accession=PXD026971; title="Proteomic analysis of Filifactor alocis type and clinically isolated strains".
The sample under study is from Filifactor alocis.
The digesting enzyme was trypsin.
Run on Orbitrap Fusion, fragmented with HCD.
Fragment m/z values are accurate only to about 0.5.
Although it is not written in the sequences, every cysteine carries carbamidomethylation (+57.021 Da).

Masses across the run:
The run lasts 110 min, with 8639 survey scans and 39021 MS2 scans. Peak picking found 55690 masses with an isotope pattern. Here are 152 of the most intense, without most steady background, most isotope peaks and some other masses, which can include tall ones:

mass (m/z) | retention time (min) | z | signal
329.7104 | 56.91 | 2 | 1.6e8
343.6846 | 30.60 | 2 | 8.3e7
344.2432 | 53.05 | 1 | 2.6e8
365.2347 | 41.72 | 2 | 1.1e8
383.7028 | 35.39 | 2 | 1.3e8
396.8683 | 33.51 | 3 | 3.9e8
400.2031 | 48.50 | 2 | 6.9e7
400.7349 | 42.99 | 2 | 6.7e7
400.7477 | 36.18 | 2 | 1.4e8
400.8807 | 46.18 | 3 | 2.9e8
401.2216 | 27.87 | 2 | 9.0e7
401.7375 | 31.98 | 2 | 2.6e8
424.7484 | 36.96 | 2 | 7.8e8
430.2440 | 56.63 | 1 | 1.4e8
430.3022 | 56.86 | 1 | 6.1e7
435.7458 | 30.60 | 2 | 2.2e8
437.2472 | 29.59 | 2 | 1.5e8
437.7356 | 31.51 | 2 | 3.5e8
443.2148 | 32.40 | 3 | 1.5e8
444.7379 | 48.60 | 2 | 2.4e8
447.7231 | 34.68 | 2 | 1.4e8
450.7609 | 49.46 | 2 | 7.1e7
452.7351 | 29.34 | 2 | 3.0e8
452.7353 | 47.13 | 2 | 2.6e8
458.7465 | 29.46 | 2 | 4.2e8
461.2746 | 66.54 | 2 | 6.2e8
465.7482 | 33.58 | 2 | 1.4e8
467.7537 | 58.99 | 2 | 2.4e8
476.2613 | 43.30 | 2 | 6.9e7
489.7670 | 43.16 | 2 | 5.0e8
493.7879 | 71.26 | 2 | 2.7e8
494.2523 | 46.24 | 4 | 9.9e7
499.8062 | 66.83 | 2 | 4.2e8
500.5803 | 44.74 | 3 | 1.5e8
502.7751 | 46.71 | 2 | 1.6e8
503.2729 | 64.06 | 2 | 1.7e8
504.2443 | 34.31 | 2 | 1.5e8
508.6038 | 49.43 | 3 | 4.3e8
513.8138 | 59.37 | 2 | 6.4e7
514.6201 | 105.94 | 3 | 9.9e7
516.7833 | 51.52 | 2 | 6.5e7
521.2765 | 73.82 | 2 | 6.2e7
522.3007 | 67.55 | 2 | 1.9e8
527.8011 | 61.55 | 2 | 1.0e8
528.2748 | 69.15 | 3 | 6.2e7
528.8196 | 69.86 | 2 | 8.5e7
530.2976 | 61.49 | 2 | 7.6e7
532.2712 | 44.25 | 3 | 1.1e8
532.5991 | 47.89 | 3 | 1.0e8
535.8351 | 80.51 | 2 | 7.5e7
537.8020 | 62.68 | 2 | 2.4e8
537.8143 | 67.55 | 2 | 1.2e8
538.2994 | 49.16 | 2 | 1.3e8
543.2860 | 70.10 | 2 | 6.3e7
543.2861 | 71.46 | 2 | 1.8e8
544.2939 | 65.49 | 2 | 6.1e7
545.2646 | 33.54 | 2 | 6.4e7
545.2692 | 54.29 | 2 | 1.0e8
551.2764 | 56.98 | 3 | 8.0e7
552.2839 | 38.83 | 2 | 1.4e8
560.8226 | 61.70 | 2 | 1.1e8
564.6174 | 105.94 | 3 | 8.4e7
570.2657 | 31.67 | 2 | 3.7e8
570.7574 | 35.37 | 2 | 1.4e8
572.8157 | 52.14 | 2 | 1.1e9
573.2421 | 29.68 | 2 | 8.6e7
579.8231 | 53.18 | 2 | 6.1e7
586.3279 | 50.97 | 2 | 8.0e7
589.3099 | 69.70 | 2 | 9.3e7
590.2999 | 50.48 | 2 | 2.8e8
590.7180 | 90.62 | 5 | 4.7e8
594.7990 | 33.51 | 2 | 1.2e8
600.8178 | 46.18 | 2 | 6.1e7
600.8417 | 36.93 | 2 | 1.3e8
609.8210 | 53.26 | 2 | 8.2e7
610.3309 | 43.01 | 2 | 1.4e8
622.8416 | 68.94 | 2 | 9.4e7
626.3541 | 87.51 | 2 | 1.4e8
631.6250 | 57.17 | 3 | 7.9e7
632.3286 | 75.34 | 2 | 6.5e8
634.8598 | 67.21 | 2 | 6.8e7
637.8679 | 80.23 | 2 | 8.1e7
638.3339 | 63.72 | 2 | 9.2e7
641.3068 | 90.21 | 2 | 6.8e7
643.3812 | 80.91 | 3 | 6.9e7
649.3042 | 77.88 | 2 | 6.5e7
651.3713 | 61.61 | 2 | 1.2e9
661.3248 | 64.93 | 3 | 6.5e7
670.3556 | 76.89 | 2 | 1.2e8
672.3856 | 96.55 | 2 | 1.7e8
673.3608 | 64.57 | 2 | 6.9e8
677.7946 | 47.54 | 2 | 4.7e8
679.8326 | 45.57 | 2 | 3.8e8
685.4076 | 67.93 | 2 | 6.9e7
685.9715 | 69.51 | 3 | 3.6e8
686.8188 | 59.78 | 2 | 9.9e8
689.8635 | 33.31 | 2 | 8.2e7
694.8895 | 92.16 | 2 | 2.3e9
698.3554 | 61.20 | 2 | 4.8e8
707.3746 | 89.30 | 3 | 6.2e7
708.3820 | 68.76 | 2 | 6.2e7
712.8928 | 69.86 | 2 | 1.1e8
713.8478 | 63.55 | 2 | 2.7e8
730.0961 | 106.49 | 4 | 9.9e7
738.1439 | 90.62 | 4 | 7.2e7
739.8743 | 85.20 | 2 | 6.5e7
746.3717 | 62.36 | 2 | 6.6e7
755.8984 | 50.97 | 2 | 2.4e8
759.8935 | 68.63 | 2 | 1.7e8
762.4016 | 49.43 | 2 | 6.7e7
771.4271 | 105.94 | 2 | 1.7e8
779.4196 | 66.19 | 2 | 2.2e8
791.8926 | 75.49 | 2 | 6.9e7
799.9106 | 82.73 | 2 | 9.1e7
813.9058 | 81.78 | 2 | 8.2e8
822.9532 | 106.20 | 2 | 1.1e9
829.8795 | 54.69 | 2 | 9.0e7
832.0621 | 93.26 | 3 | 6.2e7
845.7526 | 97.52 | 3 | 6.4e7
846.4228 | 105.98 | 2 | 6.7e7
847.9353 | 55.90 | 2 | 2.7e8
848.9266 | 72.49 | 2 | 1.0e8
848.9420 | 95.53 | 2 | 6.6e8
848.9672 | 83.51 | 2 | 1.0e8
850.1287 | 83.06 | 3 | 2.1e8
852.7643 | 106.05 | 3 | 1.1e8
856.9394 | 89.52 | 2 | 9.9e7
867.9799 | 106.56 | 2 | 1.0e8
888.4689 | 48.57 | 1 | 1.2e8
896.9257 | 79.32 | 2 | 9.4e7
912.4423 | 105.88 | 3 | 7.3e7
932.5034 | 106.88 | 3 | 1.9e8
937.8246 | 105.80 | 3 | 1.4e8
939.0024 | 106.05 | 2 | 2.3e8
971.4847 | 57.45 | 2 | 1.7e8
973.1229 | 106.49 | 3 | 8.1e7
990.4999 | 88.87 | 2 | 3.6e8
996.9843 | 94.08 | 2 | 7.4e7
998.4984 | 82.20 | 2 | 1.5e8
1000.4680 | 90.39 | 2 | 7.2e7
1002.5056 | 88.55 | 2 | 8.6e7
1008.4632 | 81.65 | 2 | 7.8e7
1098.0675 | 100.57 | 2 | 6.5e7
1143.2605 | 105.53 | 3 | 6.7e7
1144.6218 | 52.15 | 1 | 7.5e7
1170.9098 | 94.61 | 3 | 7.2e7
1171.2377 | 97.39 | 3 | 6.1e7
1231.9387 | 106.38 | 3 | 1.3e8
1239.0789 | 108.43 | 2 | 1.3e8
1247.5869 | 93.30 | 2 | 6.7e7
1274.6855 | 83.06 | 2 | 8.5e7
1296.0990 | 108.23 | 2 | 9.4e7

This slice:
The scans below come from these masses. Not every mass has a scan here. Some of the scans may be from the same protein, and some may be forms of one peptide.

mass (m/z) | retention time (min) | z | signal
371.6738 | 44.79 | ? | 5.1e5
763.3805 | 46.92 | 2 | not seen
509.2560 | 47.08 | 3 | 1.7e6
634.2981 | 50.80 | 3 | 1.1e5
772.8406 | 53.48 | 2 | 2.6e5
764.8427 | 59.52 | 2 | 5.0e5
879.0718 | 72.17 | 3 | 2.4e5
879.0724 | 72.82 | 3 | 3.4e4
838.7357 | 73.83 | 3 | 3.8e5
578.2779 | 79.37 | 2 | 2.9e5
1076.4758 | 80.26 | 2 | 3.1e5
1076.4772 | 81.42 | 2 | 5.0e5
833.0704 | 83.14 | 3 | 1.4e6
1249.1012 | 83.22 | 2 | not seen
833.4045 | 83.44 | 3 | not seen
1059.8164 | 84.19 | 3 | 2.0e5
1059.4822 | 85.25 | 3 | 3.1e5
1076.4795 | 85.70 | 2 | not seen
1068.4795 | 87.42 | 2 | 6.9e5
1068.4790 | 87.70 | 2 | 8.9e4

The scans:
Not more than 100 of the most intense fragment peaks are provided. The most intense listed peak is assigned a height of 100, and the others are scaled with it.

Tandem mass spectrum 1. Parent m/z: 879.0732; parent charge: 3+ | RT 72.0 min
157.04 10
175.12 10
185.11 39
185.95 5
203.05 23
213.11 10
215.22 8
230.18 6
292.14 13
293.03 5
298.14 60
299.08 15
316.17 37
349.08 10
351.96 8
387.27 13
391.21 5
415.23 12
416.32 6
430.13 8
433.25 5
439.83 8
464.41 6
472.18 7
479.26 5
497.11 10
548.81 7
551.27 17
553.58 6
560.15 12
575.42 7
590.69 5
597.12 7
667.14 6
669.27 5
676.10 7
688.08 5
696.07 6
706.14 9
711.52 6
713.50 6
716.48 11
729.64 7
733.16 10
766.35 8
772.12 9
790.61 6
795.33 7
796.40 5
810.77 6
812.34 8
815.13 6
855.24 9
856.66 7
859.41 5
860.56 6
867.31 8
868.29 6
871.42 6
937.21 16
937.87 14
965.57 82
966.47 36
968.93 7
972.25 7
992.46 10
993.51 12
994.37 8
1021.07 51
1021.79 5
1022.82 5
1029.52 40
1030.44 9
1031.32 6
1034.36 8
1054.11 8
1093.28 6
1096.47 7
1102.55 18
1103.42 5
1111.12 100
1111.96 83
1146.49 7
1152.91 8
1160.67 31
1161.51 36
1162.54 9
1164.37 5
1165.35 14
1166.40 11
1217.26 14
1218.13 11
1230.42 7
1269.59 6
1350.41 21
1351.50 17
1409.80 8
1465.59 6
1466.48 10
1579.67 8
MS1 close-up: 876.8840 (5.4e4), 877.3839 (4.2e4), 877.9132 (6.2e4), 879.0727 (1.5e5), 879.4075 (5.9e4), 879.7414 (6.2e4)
Assignment: TTLVYQGYMIDGEGDDPNDRTFK 99%
Protein: Uncharacterized protein (HMPREF0389_01455, D6GTL7)
Ions assigned:
175.12: a2
185.11: b2-18
203.05: b2
298.14: b3-18
316.17: b3
387.27: a4
415.23: b4
551.27: y4
733.16: y13^2+
855.24: y15^2+
859.41: y7-18
937.21: y16^2+
965.57: y17^2+
992.46: y8
1029.52: y18^2+
1034.36: b19-18^2+ or b19-17^2+
1111.12: y19^2+
1146.49: y10-18
1160.67: y20^2+
1164.37: y10
1217.26: y21^2+
1350.41: y12
1351.50: y12 isotope
1465.59: y13

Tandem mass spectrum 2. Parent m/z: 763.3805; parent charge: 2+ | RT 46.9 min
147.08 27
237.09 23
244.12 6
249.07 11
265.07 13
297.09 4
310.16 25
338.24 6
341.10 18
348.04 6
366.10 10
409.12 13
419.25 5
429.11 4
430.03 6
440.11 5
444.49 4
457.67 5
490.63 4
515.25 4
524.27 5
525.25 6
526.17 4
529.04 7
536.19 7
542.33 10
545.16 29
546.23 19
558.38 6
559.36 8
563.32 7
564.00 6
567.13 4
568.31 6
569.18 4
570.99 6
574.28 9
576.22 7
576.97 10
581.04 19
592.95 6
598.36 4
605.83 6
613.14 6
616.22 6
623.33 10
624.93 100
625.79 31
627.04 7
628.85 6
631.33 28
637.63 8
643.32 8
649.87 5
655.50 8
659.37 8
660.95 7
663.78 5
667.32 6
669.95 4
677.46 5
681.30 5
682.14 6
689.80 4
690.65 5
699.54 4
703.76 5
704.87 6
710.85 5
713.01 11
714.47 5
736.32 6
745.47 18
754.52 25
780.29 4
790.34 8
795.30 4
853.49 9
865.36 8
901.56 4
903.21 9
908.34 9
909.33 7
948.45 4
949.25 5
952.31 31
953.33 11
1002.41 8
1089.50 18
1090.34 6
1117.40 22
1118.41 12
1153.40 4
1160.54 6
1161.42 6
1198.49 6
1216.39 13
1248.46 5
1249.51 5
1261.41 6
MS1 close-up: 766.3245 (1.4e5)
Assignment: TYTAHSEIVDVYK 99%
Protein: Uncharacterized protein (HMPREF0389_01455, D6GTL7)
Ions assigned:
147.08: y1
237.09: a2
265.07: b2
310.16: y2
348.04: b3-18
366.10: b3
409.12: y3 or a4
524.27: y4
545.16: y9^2+
574.28: b5
581.04: y10^2+
623.33: y5
631.33: y11^2+
643.32: b6-18
713.01: y12^2+
736.32: y6
754.52: precursor-18^2+
790.34: b7
865.36: y7
952.31: y8
953.33: y8 isotope
1002.41: b9
1089.50: y9
1090.34: y9 isotope
1117.40: b10
1118.41: b10 isotope
1160.54: y10
1198.49: b11-18
1216.39: b11

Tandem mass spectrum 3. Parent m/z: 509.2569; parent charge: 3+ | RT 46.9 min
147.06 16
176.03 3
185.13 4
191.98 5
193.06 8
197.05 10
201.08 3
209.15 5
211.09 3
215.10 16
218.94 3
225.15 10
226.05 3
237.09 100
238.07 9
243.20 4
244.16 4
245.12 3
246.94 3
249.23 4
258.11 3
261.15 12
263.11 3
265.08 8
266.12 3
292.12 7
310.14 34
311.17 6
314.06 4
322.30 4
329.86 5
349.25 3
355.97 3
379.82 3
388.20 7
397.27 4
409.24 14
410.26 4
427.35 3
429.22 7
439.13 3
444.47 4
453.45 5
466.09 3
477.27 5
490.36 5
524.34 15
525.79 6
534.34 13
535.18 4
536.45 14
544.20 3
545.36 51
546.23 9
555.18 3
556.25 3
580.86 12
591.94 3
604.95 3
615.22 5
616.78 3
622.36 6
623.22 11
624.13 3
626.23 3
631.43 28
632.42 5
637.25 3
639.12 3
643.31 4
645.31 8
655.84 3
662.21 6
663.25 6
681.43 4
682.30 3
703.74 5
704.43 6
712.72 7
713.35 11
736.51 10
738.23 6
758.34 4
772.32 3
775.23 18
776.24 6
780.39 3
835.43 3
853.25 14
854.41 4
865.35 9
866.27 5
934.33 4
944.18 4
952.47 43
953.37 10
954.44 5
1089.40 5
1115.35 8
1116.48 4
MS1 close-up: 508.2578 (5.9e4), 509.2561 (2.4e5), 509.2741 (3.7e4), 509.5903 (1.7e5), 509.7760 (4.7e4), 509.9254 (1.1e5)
Same neutral mass as scan 2, at another charge and at about the same time. The peaks in common include that scan's y5, y6, y7, y8, y9^2+, y10^2+, y11^2+ and y12^2+.
Assignment: TYTAHSEIVDVYK 99%
Protein: Uncharacterized protein (HMPREF0389_01455, D6GTL7)
Ions assigned:
147.06: y1
237.09: a2
265.08: b2
310.14: y2
409.24: y3
410.26: y3 isotope
524.34: y4
536.45: y9-18^2+
545.36: y9^2+
580.86: y10^2+
623.22: y5
624.13: y5 isotope
631.43: y11^2+
713.35: y12^2+
736.51: y6
865.35: y7
866.27: y7 isotope
952.47: y8
953.37: y8 isotope

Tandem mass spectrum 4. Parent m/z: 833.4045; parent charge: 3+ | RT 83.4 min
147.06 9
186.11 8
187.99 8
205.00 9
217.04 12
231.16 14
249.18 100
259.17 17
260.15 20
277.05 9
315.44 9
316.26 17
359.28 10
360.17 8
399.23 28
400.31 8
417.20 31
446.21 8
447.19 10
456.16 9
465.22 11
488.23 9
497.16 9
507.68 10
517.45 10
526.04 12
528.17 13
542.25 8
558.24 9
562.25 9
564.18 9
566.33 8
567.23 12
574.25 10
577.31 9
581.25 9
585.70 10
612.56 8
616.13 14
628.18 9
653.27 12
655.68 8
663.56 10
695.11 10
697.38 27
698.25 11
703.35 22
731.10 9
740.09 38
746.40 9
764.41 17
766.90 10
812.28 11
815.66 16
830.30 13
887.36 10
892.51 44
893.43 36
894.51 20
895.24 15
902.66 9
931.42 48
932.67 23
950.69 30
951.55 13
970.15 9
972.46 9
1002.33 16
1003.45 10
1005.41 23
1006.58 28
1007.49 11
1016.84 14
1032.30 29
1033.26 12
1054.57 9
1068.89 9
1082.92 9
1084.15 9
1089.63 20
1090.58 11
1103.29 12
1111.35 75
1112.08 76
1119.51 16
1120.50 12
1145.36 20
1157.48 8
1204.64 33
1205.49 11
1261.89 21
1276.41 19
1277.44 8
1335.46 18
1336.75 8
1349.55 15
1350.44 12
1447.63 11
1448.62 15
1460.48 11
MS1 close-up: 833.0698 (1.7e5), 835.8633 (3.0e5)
Assignment: EFGTYDSLHLMNSAVEEQSVLK picked at isotope +1 60% / EFGTYDSLHLMN[+0.9840]SAVEEQSVLK 35%
The extra dalton could be deamidation or an isotope peak.
Protein: Uncharacterized protein (HMPREF0389_01455, D6GTL7)
Ions assigned (best match):
147.06: y1
249.18: a2
259.17: b2-18
260.15: y2
277.05: b2
359.28: y3
417.20: b4-18 or y7^2+
446.21: y4
574.25: y5
703.35: y6
892.51: y16^2+
931.42: y8
950.69: y17^2+
1002.33: y9
1003.45: y9 isotope
1032.30: y18^2+ or b9-18
1089.63: y10
1090.58: y10 isotope
1111.35: y20^2+
1119.51: b20^2+
1447.63: y13

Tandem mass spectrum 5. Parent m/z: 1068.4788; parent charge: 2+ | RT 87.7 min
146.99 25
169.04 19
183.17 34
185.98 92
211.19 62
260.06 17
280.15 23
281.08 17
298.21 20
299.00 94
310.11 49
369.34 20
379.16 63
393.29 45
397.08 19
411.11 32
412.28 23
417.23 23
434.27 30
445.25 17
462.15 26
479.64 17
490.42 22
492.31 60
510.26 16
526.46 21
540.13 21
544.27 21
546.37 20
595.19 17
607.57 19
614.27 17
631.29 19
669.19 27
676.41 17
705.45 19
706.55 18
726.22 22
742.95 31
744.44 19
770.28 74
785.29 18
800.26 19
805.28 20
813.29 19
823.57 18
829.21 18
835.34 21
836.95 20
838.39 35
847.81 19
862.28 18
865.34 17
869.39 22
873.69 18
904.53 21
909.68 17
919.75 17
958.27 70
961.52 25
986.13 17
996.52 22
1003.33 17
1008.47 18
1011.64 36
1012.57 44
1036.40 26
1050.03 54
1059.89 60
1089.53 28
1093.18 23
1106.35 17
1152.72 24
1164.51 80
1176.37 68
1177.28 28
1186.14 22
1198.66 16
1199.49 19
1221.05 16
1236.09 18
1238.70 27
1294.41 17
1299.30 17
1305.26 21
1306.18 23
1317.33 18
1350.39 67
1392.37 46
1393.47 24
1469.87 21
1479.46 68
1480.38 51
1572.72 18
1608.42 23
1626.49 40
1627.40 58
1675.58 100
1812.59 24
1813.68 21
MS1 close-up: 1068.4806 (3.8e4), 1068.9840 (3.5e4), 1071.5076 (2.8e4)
Assignment: LPLSVFSSESMGMTEN[+0.9840]DYK 95%
Protein: Uncharacterized protein (HMPREF0389_01455, D6GTL7)
Ions assigned:
146.99: y1
183.17: a2
211.19: b2
310.11: y2
411.11: b4
492.31: b5-18
510.26: b5
540.13: y4
669.19: y5
726.22: b7-18
744.44: b7
770.28: y6
813.29: b8-18
958.27: y8
1011.64: y18^2+
1176.37: y10
1177.28: y10 isotope
1305.26: y11
1392.37: y12
1393.47: y12 isotope
1479.46: y13
1480.38: y13 isotope
1626.49: y14
1812.59: y16
1813.68: y16 isotope

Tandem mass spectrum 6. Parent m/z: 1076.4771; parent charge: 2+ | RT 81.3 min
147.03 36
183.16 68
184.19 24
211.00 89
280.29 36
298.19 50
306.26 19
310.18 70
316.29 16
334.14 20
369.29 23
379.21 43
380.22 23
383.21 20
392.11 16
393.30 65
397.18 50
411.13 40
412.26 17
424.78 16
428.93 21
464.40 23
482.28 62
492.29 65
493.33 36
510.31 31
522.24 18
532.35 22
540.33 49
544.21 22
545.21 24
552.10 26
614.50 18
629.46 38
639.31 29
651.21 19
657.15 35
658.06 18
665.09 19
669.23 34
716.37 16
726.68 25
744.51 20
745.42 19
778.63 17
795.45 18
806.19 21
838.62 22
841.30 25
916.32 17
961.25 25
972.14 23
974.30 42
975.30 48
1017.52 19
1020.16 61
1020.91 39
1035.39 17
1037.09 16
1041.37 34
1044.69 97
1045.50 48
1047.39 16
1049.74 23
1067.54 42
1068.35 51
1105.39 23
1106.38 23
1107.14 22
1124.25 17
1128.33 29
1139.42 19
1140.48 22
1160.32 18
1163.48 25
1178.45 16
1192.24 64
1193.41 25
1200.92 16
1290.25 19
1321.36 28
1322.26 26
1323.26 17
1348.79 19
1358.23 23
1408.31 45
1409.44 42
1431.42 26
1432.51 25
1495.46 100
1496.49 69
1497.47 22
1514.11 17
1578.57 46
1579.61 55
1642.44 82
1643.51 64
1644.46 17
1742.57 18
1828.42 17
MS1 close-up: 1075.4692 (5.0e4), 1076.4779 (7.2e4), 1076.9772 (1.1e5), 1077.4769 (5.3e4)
Compared with scan 5, the neutral mass is about 16.00 Da heavier. Recurring here: scan 5's b2, b4, b5, b7, y1, y2, y4 and y5. Shifted by that mass: that scan's y8 to 974.30, y10 to 1192.24, y11 to 1321.36, y12 to 1408.31, y13 to 1495.46.
Assignment: LPLSVFSSESMGM[+15.9949]TEN[+0.9840]DYK 95%
Protein: Uncharacterized protein (HMPREF0389_01455, D6GTL7)
Ions assigned:
147.03: y1
183.16: a2
211.00: b2
306.26: b3-18
310.18: y2
383.21: a4
411.13: b4
492.29: b5-18
510.31: b5
540.33: y4
639.31: b6-18
651.21: y5-18
657.15: b6
658.06: b6 isotope
669.23: y5
716.37: a7
744.51: b7
974.30: y8
1020.16: y18^2+
1047.39: b10
1067.54: precursor-18^2+
1068.35: precursor-17^2+
1105.39: y9
1160.32: b11-18
1178.45: b11
1192.24: y10
1193.41: y10 isotope
1321.36: y11
1322.26: y11 isotope
1408.31: y12
1409.44: y12 isotope
1495.46: y13
1496.49: y13 isotope
1642.44: y14
1643.51: y14 isotope
1828.42: y16

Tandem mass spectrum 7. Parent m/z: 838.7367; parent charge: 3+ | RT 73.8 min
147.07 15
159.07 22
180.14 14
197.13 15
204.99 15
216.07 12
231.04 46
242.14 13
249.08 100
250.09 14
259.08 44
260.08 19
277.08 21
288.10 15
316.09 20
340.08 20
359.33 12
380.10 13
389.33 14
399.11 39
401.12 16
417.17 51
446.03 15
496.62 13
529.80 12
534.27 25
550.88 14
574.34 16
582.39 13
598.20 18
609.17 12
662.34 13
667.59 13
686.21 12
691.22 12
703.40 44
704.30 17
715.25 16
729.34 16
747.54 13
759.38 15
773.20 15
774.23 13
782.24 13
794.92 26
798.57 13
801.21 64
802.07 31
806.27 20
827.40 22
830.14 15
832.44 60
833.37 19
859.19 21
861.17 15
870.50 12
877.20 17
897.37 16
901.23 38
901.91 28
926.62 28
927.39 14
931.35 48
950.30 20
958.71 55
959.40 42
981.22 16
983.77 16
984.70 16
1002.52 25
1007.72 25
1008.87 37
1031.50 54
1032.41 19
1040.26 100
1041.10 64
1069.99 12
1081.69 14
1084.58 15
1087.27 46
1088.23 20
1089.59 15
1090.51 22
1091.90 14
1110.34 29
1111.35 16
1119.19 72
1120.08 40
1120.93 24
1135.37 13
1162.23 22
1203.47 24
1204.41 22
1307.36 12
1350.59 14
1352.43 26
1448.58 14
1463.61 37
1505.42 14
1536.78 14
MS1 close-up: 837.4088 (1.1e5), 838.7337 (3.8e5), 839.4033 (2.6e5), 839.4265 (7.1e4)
Assignment: EFGTYDSLHLM[+15.9949]NSAVEEQSVLK picked at isotope +1 99%
Protein: Uncharacterized protein (HMPREF0389_01455, D6GTL7)
Ions assigned:
147.07: y1
180.14: y3^2+
242.14: y2-18
249.08: a2
259.08: b2-18
277.08: b2
316.09: b3-18
359.33: y3
417.17: b4-18 or y7^2+
574.34: y5
582.39: b10^2+
598.20: b5
703.40: y6
704.30: y6 isotope
782.24: b7-18
801.21: y14^2+
832.44: y7
833.37: y7 isotope
901.23: y16^2+
931.35: y8
958.71: y17^2+
1002.52: y9
1040.26: y18^2+
1089.59: y10
1090.51: y19^2+
1119.19: y20^2+
1203.47: y11
1204.41: y11 isotope
1350.59: y12
1463.61: y13

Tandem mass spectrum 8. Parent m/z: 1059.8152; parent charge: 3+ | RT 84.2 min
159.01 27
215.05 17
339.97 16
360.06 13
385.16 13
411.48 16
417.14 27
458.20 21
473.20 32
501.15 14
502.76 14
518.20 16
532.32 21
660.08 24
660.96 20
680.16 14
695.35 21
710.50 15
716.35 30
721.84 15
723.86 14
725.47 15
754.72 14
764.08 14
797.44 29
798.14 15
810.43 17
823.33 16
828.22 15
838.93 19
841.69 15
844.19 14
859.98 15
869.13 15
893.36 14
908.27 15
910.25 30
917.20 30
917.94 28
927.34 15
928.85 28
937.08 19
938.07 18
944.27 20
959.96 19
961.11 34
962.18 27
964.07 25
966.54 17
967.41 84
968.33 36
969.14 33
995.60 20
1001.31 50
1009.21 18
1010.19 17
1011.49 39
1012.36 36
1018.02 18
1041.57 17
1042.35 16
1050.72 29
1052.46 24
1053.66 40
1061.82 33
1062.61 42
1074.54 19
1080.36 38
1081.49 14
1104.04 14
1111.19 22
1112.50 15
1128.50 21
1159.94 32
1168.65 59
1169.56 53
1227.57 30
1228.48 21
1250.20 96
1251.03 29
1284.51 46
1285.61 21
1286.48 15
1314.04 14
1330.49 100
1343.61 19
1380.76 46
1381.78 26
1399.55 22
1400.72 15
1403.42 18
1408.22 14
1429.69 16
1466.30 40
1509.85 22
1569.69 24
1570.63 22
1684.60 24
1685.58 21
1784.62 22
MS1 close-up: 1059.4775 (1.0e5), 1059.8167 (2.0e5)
Assignment: SASGNTCYNVTTHVDGIDGFLGNTYDELR picked at isotope +1 99%
Protein: Uncharacterized protein (HMPREF0389_01455, D6GTL7)
Ions assigned:
159.01: b2
417.14: y3 or b5
501.15: b6-17
518.20: b6
532.32: y4
660.08: b7-18
695.35: y5
893.36: y7-17
910.25: y7
961.11: y17^2+
966.54: b19-18^2+
967.41: y8
968.33: y8 isotope
1011.49: y18^2+
1053.66: precursor-18^3+
1061.82: y19^2+
1080.36: y9
1081.49: y9 isotope
1168.65: y21^2+
1227.57: y10
1228.48: y10 isotope
1250.20: y22^2+
1284.51: y11
1285.61: y11 isotope
1314.04: b25-18^2+
1330.49: y23^2+
1380.76: y24^2+ or b26^2+
1399.55: y12
1400.72: y12 isotope
1466.30: y26^2+
1509.85: y27^2+
1569.69: y14
1570.63: y14 isotope
1684.60: y15
1685.58: y15 isotope

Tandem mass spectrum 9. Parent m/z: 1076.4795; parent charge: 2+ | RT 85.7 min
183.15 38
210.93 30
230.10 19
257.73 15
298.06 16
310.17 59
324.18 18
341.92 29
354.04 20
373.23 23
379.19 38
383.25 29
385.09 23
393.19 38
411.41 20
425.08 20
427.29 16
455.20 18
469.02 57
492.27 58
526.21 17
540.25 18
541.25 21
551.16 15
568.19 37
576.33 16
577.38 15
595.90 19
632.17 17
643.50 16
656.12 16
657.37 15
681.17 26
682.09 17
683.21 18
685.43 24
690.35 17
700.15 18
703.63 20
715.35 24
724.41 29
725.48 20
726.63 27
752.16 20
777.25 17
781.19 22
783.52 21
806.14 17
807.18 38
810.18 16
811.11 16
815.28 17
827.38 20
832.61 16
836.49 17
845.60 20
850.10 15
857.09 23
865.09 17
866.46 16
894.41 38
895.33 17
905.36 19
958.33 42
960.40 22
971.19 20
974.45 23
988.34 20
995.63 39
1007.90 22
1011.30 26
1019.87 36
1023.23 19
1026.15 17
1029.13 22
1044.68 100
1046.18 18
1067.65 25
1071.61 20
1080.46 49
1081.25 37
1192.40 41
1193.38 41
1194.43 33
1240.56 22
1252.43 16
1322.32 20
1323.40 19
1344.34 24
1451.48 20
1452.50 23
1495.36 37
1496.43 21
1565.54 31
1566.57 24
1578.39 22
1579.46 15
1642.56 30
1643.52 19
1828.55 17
Same precursor as scan 6, but 4 min later. A modification may sit on another residue here, which would move the fragments between the two sites. The peaks in common include that scan's b6, y2, y4, y10, y13, y14, y16 and y18^2+.
Assignment: LPLSVFSSESM[+15.9949]GMTEN[+0.9840]DYK 60% / LPLSVFSSESMGM[+15.9949]TEN[+0.9840]DYK 35%
The fragments leave the site open.
Protein: Uncharacterized protein (HMPREF0389_01455, D6GTL7)
Ions assigned (best match):
183.15: a2
210.93: b2
310.17: y2
324.18: b3
383.25: a4
393.19: b4-18
425.08: y3
492.27: b5-18
540.25: y4
657.37: b6
958.33: y8
960.40: b9
1019.87: y18^2+
1067.65: precursor-18^2+
1192.40: y10
1495.36: y13
1496.43: y13 isotope
1642.56: y14
1643.52: y14 isotope
1828.55: y16

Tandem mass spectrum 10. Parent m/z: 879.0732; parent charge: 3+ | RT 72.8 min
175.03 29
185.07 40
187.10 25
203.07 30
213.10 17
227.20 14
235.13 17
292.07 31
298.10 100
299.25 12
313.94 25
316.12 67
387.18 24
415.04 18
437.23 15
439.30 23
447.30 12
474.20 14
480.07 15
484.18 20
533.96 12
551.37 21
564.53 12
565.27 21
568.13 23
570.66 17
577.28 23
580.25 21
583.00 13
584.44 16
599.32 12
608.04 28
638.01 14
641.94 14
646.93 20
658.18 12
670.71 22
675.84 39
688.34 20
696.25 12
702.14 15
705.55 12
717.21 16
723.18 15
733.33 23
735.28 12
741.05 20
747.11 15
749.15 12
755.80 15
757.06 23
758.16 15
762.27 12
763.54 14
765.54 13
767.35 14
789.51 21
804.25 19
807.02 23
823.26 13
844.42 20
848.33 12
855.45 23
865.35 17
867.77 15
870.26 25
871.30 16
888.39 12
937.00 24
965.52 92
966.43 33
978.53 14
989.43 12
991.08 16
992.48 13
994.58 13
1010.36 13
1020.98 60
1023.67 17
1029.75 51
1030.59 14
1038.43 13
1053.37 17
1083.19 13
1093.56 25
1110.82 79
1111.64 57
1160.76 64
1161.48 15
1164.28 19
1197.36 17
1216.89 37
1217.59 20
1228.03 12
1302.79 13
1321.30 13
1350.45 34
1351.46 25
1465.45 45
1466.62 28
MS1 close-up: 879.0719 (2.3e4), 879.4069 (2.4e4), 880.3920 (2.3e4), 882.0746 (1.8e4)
The same precursor as scan 1. The peaks in common include scan 1's y13^2+, y15^2+, y16^2+, y17^2+, y18^2+, y19^2+, y20^2+ and y21^2+.
Assignment: TTLVYQGYMIDGEGDDPNDRTFK 99%
Protein: Uncharacterized protein (HMPREF0389_01455, D6GTL7)
Ions assigned:
175.03: a2
185.07: b2-18
203.07: b2
298.10: b3-18
316.12: b3
415.04: b4
439.30: y7^2+
551.37: y4
675.84: y12^2+
688.34: b6-18
733.33: y13^2+
762.27: y6-18
855.45: y15^2+
937.00: y16^2+
965.52: y17^2+
992.48: y8
1029.75: y18^2+
1110.82: y19^2+
1160.76: y20^2+
1164.28: y10
1216.89: y21^2+
1350.45: y12
1351.46: y12 isotope
1465.45: y13
1466.62: y13 isotope

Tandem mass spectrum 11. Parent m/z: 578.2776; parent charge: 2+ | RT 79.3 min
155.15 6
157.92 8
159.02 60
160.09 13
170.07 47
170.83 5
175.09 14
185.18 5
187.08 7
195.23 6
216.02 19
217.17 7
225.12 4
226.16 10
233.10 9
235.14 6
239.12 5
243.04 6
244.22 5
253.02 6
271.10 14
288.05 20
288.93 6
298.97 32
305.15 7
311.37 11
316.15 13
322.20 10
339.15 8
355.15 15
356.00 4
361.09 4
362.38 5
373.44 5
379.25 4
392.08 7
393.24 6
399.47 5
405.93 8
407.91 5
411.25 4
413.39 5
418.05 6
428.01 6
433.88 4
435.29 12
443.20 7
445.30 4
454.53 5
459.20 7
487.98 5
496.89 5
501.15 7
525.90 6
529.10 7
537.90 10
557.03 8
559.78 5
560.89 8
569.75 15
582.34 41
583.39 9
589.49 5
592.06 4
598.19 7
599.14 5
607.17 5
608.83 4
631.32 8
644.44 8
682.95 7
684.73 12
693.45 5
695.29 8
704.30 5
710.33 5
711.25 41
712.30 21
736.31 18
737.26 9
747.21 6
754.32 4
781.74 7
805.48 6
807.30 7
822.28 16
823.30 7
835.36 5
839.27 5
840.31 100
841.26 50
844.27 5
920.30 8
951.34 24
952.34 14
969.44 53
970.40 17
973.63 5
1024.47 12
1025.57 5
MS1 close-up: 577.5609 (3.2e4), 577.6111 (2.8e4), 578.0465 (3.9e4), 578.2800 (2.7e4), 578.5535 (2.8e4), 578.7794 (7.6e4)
Assignment: WEEEFIFR 99%
Protein: Uncharacterized protein (HMPREF0389_01455, D6GTL7)
Ions assigned:
175.09: y1
288.05: a2
305.15: y2-17
316.15: b2
322.20: y2
435.29: y3
582.34: y4
583.39: y4 isotope
711.25: y5
712.30: y5 isotope
840.31: y6
841.26: y6 isotope
969.44: y7
970.40: y7 isotope

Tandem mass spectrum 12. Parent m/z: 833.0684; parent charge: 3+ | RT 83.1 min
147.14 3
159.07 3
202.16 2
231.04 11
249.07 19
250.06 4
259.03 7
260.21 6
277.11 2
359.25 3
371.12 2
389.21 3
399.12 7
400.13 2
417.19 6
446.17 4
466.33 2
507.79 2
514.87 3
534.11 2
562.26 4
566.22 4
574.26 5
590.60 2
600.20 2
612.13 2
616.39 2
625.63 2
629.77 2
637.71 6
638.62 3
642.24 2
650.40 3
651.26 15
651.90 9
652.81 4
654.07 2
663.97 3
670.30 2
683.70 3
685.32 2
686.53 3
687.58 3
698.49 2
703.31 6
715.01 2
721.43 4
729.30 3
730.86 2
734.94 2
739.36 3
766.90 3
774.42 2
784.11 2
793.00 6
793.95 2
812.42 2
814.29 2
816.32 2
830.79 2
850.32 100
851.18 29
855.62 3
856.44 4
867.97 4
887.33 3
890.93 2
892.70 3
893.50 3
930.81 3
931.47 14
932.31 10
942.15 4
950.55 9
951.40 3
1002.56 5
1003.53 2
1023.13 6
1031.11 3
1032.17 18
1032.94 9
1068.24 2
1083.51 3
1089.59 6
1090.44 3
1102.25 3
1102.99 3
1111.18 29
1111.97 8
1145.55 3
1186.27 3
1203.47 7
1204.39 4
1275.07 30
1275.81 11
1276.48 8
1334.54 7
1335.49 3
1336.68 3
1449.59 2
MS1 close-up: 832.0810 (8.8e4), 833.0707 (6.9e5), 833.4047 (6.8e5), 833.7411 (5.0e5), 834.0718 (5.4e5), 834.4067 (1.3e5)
Assignment: EFGTYDSLHLMNSAVEEQSVLK 99%
Protein: Uncharacterized protein (HMPREF0389_01455, D6GTL7)
Ions assigned:
147.14: y1
249.07: a2
259.03: b2-18
277.11: b2
359.25: y3
446.17: y4
574.26: y5
703.31: y6
793.00: y14^2+
931.47: y8
932.31: y8 isotope
950.55: y17^2+
1002.56: y9
1003.53: y9 isotope
1032.17: y18^2+
1089.59: y10
1090.44: y10 isotope
1111.18: y20^2+
1203.47: y11
1204.39: y11 isotope
1334.54: y12
1335.49: y12 isotope

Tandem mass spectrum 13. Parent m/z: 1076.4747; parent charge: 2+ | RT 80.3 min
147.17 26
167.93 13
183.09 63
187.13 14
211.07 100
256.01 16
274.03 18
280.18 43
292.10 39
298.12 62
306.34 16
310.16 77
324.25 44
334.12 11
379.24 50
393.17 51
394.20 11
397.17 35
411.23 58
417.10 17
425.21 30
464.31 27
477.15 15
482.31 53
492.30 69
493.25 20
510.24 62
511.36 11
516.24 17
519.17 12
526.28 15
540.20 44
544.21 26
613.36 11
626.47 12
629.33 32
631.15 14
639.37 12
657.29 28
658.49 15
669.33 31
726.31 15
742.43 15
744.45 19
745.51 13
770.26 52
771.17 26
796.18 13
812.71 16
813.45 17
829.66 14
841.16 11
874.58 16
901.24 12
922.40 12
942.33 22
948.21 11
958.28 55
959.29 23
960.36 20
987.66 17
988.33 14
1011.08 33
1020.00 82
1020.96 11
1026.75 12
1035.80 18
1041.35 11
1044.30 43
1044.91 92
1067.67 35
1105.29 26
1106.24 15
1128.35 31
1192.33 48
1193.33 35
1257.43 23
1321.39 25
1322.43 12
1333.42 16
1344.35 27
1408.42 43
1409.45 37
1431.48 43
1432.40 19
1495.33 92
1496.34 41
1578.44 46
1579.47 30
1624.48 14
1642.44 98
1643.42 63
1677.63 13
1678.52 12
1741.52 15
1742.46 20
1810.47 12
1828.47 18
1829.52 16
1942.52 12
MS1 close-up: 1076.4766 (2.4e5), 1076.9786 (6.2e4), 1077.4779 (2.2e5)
Same precursor as scan 6. A modification may sit on another residue here, which would move the fragments between the two sites. Shared peaks include that scan's y5, y9, y10, y11, y12, y13, y14 and y18^2+.
Assignment: LPLSVFSSESM[+15.9949]GMTEN[+0.9840]DYK 98%
Protein: Uncharacterized protein (HMPREF0389_01455, D6GTL7)
Ions assigned:
147.17: y1
183.09: a2
211.07: b2
292.10: y2-18
310.16: y2
324.25: b3
393.17: b4-18
394.20: b4-18 isotope
411.23: b4
425.21: y3
492.30: b5-18
493.25: b5-18 isotope
510.24: b5
511.36: b5 isotope
540.20: y4
629.33: a6
639.37: b6-18
657.29: b6
669.33: y5
726.31: b7-18
744.45: b7
770.26: y6
771.17: y6 isotope
813.45: b8-18
901.24: y7
942.33: b9-18
958.28: y8
959.29: y8 isotope
1020.00: y18^2+
1067.67: precursor-18^2+
1105.29: y9
1106.24: y9 isotope
1192.33: y10
1193.33: y10 isotope
1321.39: y11
1322.43: y11 isotope
1408.42: y12
1409.45: y12 isotope
1495.33: y13
1496.34: y13 isotope
1642.44: y14
1643.42: y14 isotope
1741.52: y15
1742.46: y15 isotope

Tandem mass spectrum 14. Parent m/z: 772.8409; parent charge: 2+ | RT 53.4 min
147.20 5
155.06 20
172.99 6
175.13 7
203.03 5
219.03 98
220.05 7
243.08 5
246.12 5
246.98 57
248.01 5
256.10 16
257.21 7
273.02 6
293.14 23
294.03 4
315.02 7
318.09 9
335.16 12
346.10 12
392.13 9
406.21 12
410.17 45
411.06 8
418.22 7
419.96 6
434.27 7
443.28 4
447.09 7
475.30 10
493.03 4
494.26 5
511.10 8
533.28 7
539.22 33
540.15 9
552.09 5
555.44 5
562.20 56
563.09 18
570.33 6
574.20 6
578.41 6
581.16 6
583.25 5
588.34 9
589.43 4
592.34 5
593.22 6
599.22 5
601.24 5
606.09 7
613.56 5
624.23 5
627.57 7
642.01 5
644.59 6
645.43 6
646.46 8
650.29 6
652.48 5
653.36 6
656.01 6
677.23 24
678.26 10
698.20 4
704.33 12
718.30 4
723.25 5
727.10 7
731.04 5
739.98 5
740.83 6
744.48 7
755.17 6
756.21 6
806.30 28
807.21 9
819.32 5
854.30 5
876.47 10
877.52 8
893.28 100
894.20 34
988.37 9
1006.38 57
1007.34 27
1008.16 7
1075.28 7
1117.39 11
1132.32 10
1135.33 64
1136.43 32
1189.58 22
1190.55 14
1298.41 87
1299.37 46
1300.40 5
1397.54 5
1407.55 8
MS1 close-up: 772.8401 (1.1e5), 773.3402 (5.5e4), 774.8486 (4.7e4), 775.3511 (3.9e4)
Assignment: M[+15.9949]VYELSEDGAVCR 99%
Protein: Uncharacterized protein (HMPREF0389_01455, D6GTL7)
Ions assigned:
175.13: y1
219.03: a2
246.98: b2
318.09: y2-17
335.16: y2
392.13: b3-18
410.17: b3
411.06: b3 isotope
434.27: y3
511.10: a4
539.22: b4
540.15: b4 isotope
562.20: y5
563.09: y5 isotope
624.23: a5
677.23: y6
678.26: y6 isotope
806.30: y7
807.21: y7 isotope
893.28: y8
894.20: y8 isotope
988.37: y9-18
1006.38: y9
1007.34: y9 isotope
1117.39: y10-18
1135.33: y10
1136.43: y10 isotope
1298.41: y11
1299.37: y11 isotope
1397.54: y12

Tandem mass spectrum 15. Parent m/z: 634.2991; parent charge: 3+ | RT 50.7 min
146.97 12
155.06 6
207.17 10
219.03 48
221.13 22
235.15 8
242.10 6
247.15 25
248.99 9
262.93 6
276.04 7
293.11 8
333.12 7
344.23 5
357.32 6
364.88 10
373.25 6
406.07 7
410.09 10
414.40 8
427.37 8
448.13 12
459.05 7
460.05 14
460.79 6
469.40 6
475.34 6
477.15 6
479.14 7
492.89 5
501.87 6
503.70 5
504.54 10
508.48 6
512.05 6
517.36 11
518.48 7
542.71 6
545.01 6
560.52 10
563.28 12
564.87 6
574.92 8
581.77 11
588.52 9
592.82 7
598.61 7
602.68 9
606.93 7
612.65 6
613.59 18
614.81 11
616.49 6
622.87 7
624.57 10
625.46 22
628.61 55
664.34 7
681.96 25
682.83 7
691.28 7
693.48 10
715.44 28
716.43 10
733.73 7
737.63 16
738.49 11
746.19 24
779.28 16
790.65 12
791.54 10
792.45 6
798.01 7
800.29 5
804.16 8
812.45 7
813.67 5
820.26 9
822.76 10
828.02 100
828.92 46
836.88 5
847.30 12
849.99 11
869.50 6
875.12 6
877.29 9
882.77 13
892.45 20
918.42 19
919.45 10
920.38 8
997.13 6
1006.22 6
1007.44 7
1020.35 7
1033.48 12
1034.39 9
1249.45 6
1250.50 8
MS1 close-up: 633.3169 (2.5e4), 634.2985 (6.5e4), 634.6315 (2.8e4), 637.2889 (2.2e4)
Relative to scan 14, this peptide measures about 356.21 Da heavier. The peaks in common include scan 14's b2 and b3. Shifted by that mass: that scan's y2 to 691.28 (y5 here), y3 to 790.65 (y6 here), y5 to 918.42 (y8 here), y6 to 1033.48 (y9 here), y8 to 1249.45 (y11 here).
Assignment: M[+15.9949]VYELSEDGAVCRVEK 99%
Protein: Uncharacterized protein (HMPREF0389_01455, D6GTL7)
Ions assigned:
146.97: y1
219.03: a2
247.15: b2
276.04: y2
410.09: b3
460.05: y8^2+
517.36: y9^2+
581.77: y10^2+
625.46: y11^2+
628.61: precursor-18^3+
681.96: y12^2+
691.28: y5
746.19: y13^2+
790.65: y6
828.02: y14^2+
877.29: y15^2+
918.42: y8
919.45: y8 isotope
1033.48: y9
1034.39: y9 isotope
1249.45: y11

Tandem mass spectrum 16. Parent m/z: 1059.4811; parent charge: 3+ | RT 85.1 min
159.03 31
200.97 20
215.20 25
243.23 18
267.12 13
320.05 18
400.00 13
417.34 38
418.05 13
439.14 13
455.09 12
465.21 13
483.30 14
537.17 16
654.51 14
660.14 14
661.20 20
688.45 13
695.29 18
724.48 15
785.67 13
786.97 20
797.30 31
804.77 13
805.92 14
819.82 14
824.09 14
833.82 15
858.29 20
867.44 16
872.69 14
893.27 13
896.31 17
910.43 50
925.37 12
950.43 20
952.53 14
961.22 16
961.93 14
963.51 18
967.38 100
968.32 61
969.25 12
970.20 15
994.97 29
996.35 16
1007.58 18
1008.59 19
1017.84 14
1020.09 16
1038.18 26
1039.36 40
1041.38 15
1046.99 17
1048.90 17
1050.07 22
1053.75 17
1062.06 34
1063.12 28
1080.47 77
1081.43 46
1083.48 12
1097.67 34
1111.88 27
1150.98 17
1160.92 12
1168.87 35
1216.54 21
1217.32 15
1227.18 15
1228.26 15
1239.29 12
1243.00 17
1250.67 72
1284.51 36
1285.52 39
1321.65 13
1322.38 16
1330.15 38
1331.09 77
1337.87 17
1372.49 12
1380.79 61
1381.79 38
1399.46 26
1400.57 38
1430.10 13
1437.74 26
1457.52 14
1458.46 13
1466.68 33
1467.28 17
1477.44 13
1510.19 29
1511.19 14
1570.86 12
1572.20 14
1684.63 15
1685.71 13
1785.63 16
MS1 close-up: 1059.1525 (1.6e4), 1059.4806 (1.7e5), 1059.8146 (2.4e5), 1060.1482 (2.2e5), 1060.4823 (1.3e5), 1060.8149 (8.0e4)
Assignment: SASGNTCYNVTTHVDGIDGFLGNTYDELR 99%
Protein: Uncharacterized protein (HMPREF0389_01455, D6GTL7)
Ions assigned:
159.03: b2
417.34: y3
660.14: b7-18
661.20: b7-17
695.29: y5
785.67: y14^2+
804.77: b15^2+
833.82: y15-18^2+ or y22^3+
910.43: y7
950.43: y8-17
961.22: y17^2+
967.38: y8
968.32: y8 isotope
1048.90: b20^2+
1062.06: y19^2+
1080.47: y9
1081.43: y9 isotope
1168.87: y21^2+
1284.51: y11
1330.15: y23^2+
1380.79: y24^2+ or b26^2+
1399.46: y12
1437.74: y25^2+
1684.63: y15
1685.71: y15 isotope

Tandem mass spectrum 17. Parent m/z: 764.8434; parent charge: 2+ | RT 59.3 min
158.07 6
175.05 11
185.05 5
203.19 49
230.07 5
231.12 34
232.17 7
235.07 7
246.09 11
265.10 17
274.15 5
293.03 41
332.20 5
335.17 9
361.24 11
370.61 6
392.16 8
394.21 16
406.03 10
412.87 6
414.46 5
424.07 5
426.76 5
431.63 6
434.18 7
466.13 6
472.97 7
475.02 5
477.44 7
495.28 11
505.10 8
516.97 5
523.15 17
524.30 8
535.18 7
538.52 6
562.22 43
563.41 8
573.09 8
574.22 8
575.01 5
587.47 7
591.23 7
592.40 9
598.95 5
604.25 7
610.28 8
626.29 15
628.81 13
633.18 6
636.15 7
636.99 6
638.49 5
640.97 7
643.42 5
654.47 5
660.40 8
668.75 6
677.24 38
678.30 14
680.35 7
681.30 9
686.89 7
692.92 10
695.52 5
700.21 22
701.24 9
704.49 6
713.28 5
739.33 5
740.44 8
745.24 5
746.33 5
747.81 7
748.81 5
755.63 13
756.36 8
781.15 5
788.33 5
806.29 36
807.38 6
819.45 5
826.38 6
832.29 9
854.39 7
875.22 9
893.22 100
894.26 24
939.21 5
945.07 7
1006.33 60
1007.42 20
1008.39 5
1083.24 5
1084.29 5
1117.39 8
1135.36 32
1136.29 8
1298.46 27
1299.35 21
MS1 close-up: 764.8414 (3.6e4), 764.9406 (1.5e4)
Compared with scan 14, the neutral mass is about 16.00 Da lighter. The peaks in common include scan 14's y3, y5, y6, y7, y8, y9, y10 and y11. Shifted by that mass: that scan's b2 to 231.12, b3 to 394.21, b4 to 523.15.
Assignment: MVYELSEDGAVCR 99%
Protein: Uncharacterized protein (HMPREF0389_01455, D6GTL7)
Ions assigned:
158.07: y1-17
175.05: y1
203.19: a2
231.12: b2
335.17: y2
394.21: b3
434.18: y3
505.10: y4 or b4-18
523.15: b4
524.30: b4 isotope
562.22: y5
563.41: y5 isotope
636.15: b5
677.24: y6
678.30: y6 isotope
755.63: precursor-18^2+
788.33: y7-18
806.29: y7
807.38: y7 isotope
875.22: y8-18
893.22: y8
894.26: y8 isotope
1006.33: y9
1007.42: y9 isotope
1117.39: y10-18
1135.36: y10
1136.29: y10 isotope
1298.46: y11
1299.35: y11 isotope

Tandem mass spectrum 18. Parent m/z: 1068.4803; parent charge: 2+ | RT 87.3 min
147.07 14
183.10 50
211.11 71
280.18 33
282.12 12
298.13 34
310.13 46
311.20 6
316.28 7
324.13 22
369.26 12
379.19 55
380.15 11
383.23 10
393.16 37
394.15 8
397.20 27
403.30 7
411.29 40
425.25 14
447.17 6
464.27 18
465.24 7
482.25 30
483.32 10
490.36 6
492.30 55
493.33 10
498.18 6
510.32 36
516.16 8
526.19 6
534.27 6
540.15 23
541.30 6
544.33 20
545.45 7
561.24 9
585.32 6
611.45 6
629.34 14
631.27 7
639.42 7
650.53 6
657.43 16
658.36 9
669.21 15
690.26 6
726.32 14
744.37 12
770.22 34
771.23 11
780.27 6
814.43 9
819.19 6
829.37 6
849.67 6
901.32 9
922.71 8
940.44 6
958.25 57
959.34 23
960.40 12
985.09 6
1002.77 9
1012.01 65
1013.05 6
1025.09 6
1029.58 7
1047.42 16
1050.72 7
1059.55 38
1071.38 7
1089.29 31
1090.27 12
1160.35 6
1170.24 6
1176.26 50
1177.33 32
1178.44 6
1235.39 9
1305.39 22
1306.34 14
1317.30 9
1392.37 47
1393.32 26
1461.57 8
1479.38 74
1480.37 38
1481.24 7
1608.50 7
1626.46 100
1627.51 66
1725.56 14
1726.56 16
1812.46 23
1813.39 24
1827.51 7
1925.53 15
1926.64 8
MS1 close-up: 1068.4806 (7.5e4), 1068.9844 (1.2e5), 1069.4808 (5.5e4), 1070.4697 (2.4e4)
The same precursor as scan 5 and at about the same time. Recurring here: that scan's y8, y10, y11, y12, y13, y14, y16 and y18^2+.
Assignment: LPLSVFSSESMGMTEN[+0.9840]DYK 99%
Protein: Uncharacterized protein (HMPREF0389_01455, D6GTL7)
Ions assigned:
147.07: y1
183.10: a2
211.11: b2
310.13: y2
324.13: b3
383.23: a4
393.16: b4-18
394.15: b4-18 isotope
411.29: b4
425.25: y3
482.25: a5
492.30: b5-18
493.33: b5-18 isotope
510.32: b5
540.15: y4
541.30: y4 isotope
629.34: a6
639.42: b6-18
657.43: b6
658.36: b6 isotope
669.21: y5
726.32: b7-18
744.37: b7
770.22: y6
771.23: y6 isotope
901.32: y7
940.44: y8-18
958.25: y8
959.34: y8 isotope
1002.77: y18-18^2+
1012.01: y18^2+
1029.58: b10-18
1047.42: b10
1059.55: precursor-18^2+
1071.38: y9-18
1089.29: y9
1090.27: y9 isotope
1160.35: b11-18
1176.26: y10
1177.33: y10 isotope
1235.39: b12
1305.39: y11
1306.34: y11 isotope
1392.37: y12
1393.32: y12 isotope
1461.57: y13-18
1479.38: y13
1480.37: y13 isotope
1608.50: y14-18
1626.46: y14
1627.51: y14 isotope
1725.56: y15
1726.56: y15 isotope
1812.46: y16
1813.39: y16 isotope
1925.53: y17
1926.64: y17 isotope

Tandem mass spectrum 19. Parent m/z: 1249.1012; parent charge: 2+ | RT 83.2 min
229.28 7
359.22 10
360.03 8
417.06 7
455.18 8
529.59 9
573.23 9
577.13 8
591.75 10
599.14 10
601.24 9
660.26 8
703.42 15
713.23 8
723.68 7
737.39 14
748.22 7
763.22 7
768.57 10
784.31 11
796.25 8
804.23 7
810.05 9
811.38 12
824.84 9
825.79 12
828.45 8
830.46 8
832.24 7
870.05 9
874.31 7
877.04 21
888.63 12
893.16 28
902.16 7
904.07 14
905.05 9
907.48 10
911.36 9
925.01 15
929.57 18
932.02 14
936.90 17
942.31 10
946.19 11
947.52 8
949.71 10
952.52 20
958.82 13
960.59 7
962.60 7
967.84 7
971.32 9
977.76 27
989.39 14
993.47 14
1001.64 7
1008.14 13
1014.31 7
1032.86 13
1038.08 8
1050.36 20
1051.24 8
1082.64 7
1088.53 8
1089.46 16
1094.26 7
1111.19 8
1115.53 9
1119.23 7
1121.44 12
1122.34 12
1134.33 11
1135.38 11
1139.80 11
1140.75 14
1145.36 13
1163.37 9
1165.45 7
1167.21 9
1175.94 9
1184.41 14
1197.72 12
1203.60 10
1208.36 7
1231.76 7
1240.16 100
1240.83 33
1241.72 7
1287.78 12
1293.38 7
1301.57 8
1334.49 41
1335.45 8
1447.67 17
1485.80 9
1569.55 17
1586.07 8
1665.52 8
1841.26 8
Same neutral mass as scan 12, at another charge and at about the same time. Recurring here: scan 12's y3, y6, y10, y11, y12 and y20^2+.
Assignment: EFGTYDSLHLMNSAVEEQSVLK 99%
Protein: Uncharacterized protein (HMPREF0389_01455, D6GTL7)
Ions assigned:
359.22: y3
417.06: b4-18
703.42: y6
713.23: b6
748.22: b13^2+
832.24: y7
893.16: y16^2+
1050.36: b9
1051.24: b9 isotope
1082.64: y19^2+
1089.46: y10
1111.19: y20^2+
1135.38: a10
1145.36: b10-18
1163.37: b10
1184.41: y21^2+
1203.60: y11
1240.16: precursor-18^2+
1240.83: precursor-17^2+
1334.49: y12
1335.45: y12 isotope
1447.67: y13

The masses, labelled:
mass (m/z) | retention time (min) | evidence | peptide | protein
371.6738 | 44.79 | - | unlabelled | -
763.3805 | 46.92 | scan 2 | TYTAHSEIVDVYK | Uncharacterized protein (D6GTL7)
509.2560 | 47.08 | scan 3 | TYTAHSEIVDVYK | Uncharacterized protein (D6GTL7)
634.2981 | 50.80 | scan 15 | M[+15.9949]VYELSEDGAVCRVEK | Uncharacterized protein (D6GTL7)
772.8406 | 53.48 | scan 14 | M[+15.9949]VYELSEDGAVCR | Uncharacterized protein (D6GTL7)
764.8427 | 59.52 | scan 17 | MVYELSEDGAVCR | Uncharacterized protein (D6GTL7)
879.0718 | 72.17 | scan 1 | TTLVYQGYMIDGEGDDPNDRTFK | Uncharacterized protein (D6GTL7)
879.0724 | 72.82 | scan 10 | TTLVYQGYMIDGEGDDPNDRTFK | Uncharacterized protein (D6GTL7)
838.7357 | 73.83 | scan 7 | EFGTYDSLHLM[+15.9949]NSAVEEQSVLK picked at isotope +1 | Uncharacterized protein (D6GTL7)
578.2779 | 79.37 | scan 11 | WEEEFIFR | Uncharacterized protein (D6GTL7)
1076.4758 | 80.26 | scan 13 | LPLSVFSSESM[+15.9949]GMTEN[+0.9840]DYK | Uncharacterized protein (D6GTL7)
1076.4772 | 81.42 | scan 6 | LPLSVFSSESMGM[+15.9949]TEN[+0.9840]DYK | Uncharacterized protein (D6GTL7)
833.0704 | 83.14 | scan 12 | EFGTYDSLHLMNSAVEEQSVLK | Uncharacterized protein (D6GTL7)
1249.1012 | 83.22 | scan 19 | EFGTYDSLHLMNSAVEEQSVLK | Uncharacterized protein (D6GTL7)
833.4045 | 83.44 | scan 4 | EFGTYDSLHLMNSAVEEQSVLK picked at isotope +1 (uncertain) | Uncharacterized protein (D6GTL7)
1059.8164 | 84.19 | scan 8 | SASGNTCYNVTTHVDGIDGFLGNTYDELR picked at isotope +1 | Uncharacterized protein (D6GTL7)
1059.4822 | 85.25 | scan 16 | SASGNTCYNVTTHVDGIDGFLGNTYDELR | Uncharacterized protein (D6GTL7)
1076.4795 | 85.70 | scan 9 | LPLSVFSSESM[+15.9949]GMTEN[+0.9840]DYK (site uncertain) | Uncharacterized protein (D6GTL7)
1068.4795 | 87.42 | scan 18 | LPLSVFSSESMGMTEN[+0.9840]DYK | Uncharacterized protein (D6GTL7)
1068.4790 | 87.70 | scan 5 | LPLSVFSSESMGMTEN[+0.9840]DYK | Uncharacterized protein (D6GTL7)

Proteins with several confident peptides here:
- Scans 1, 2, 3, 4, 5, 6, 7, 8, 9, 10, 11, 12, 13, 14, 15, 16, 17, 18 and 19: 8 peptides of Uncharacterized protein (HMPREF0389_01455, D6GTL7). These scans cover residues 80-118, 121-142, 151-158, 161-202 and 217-235 of its 243 residues.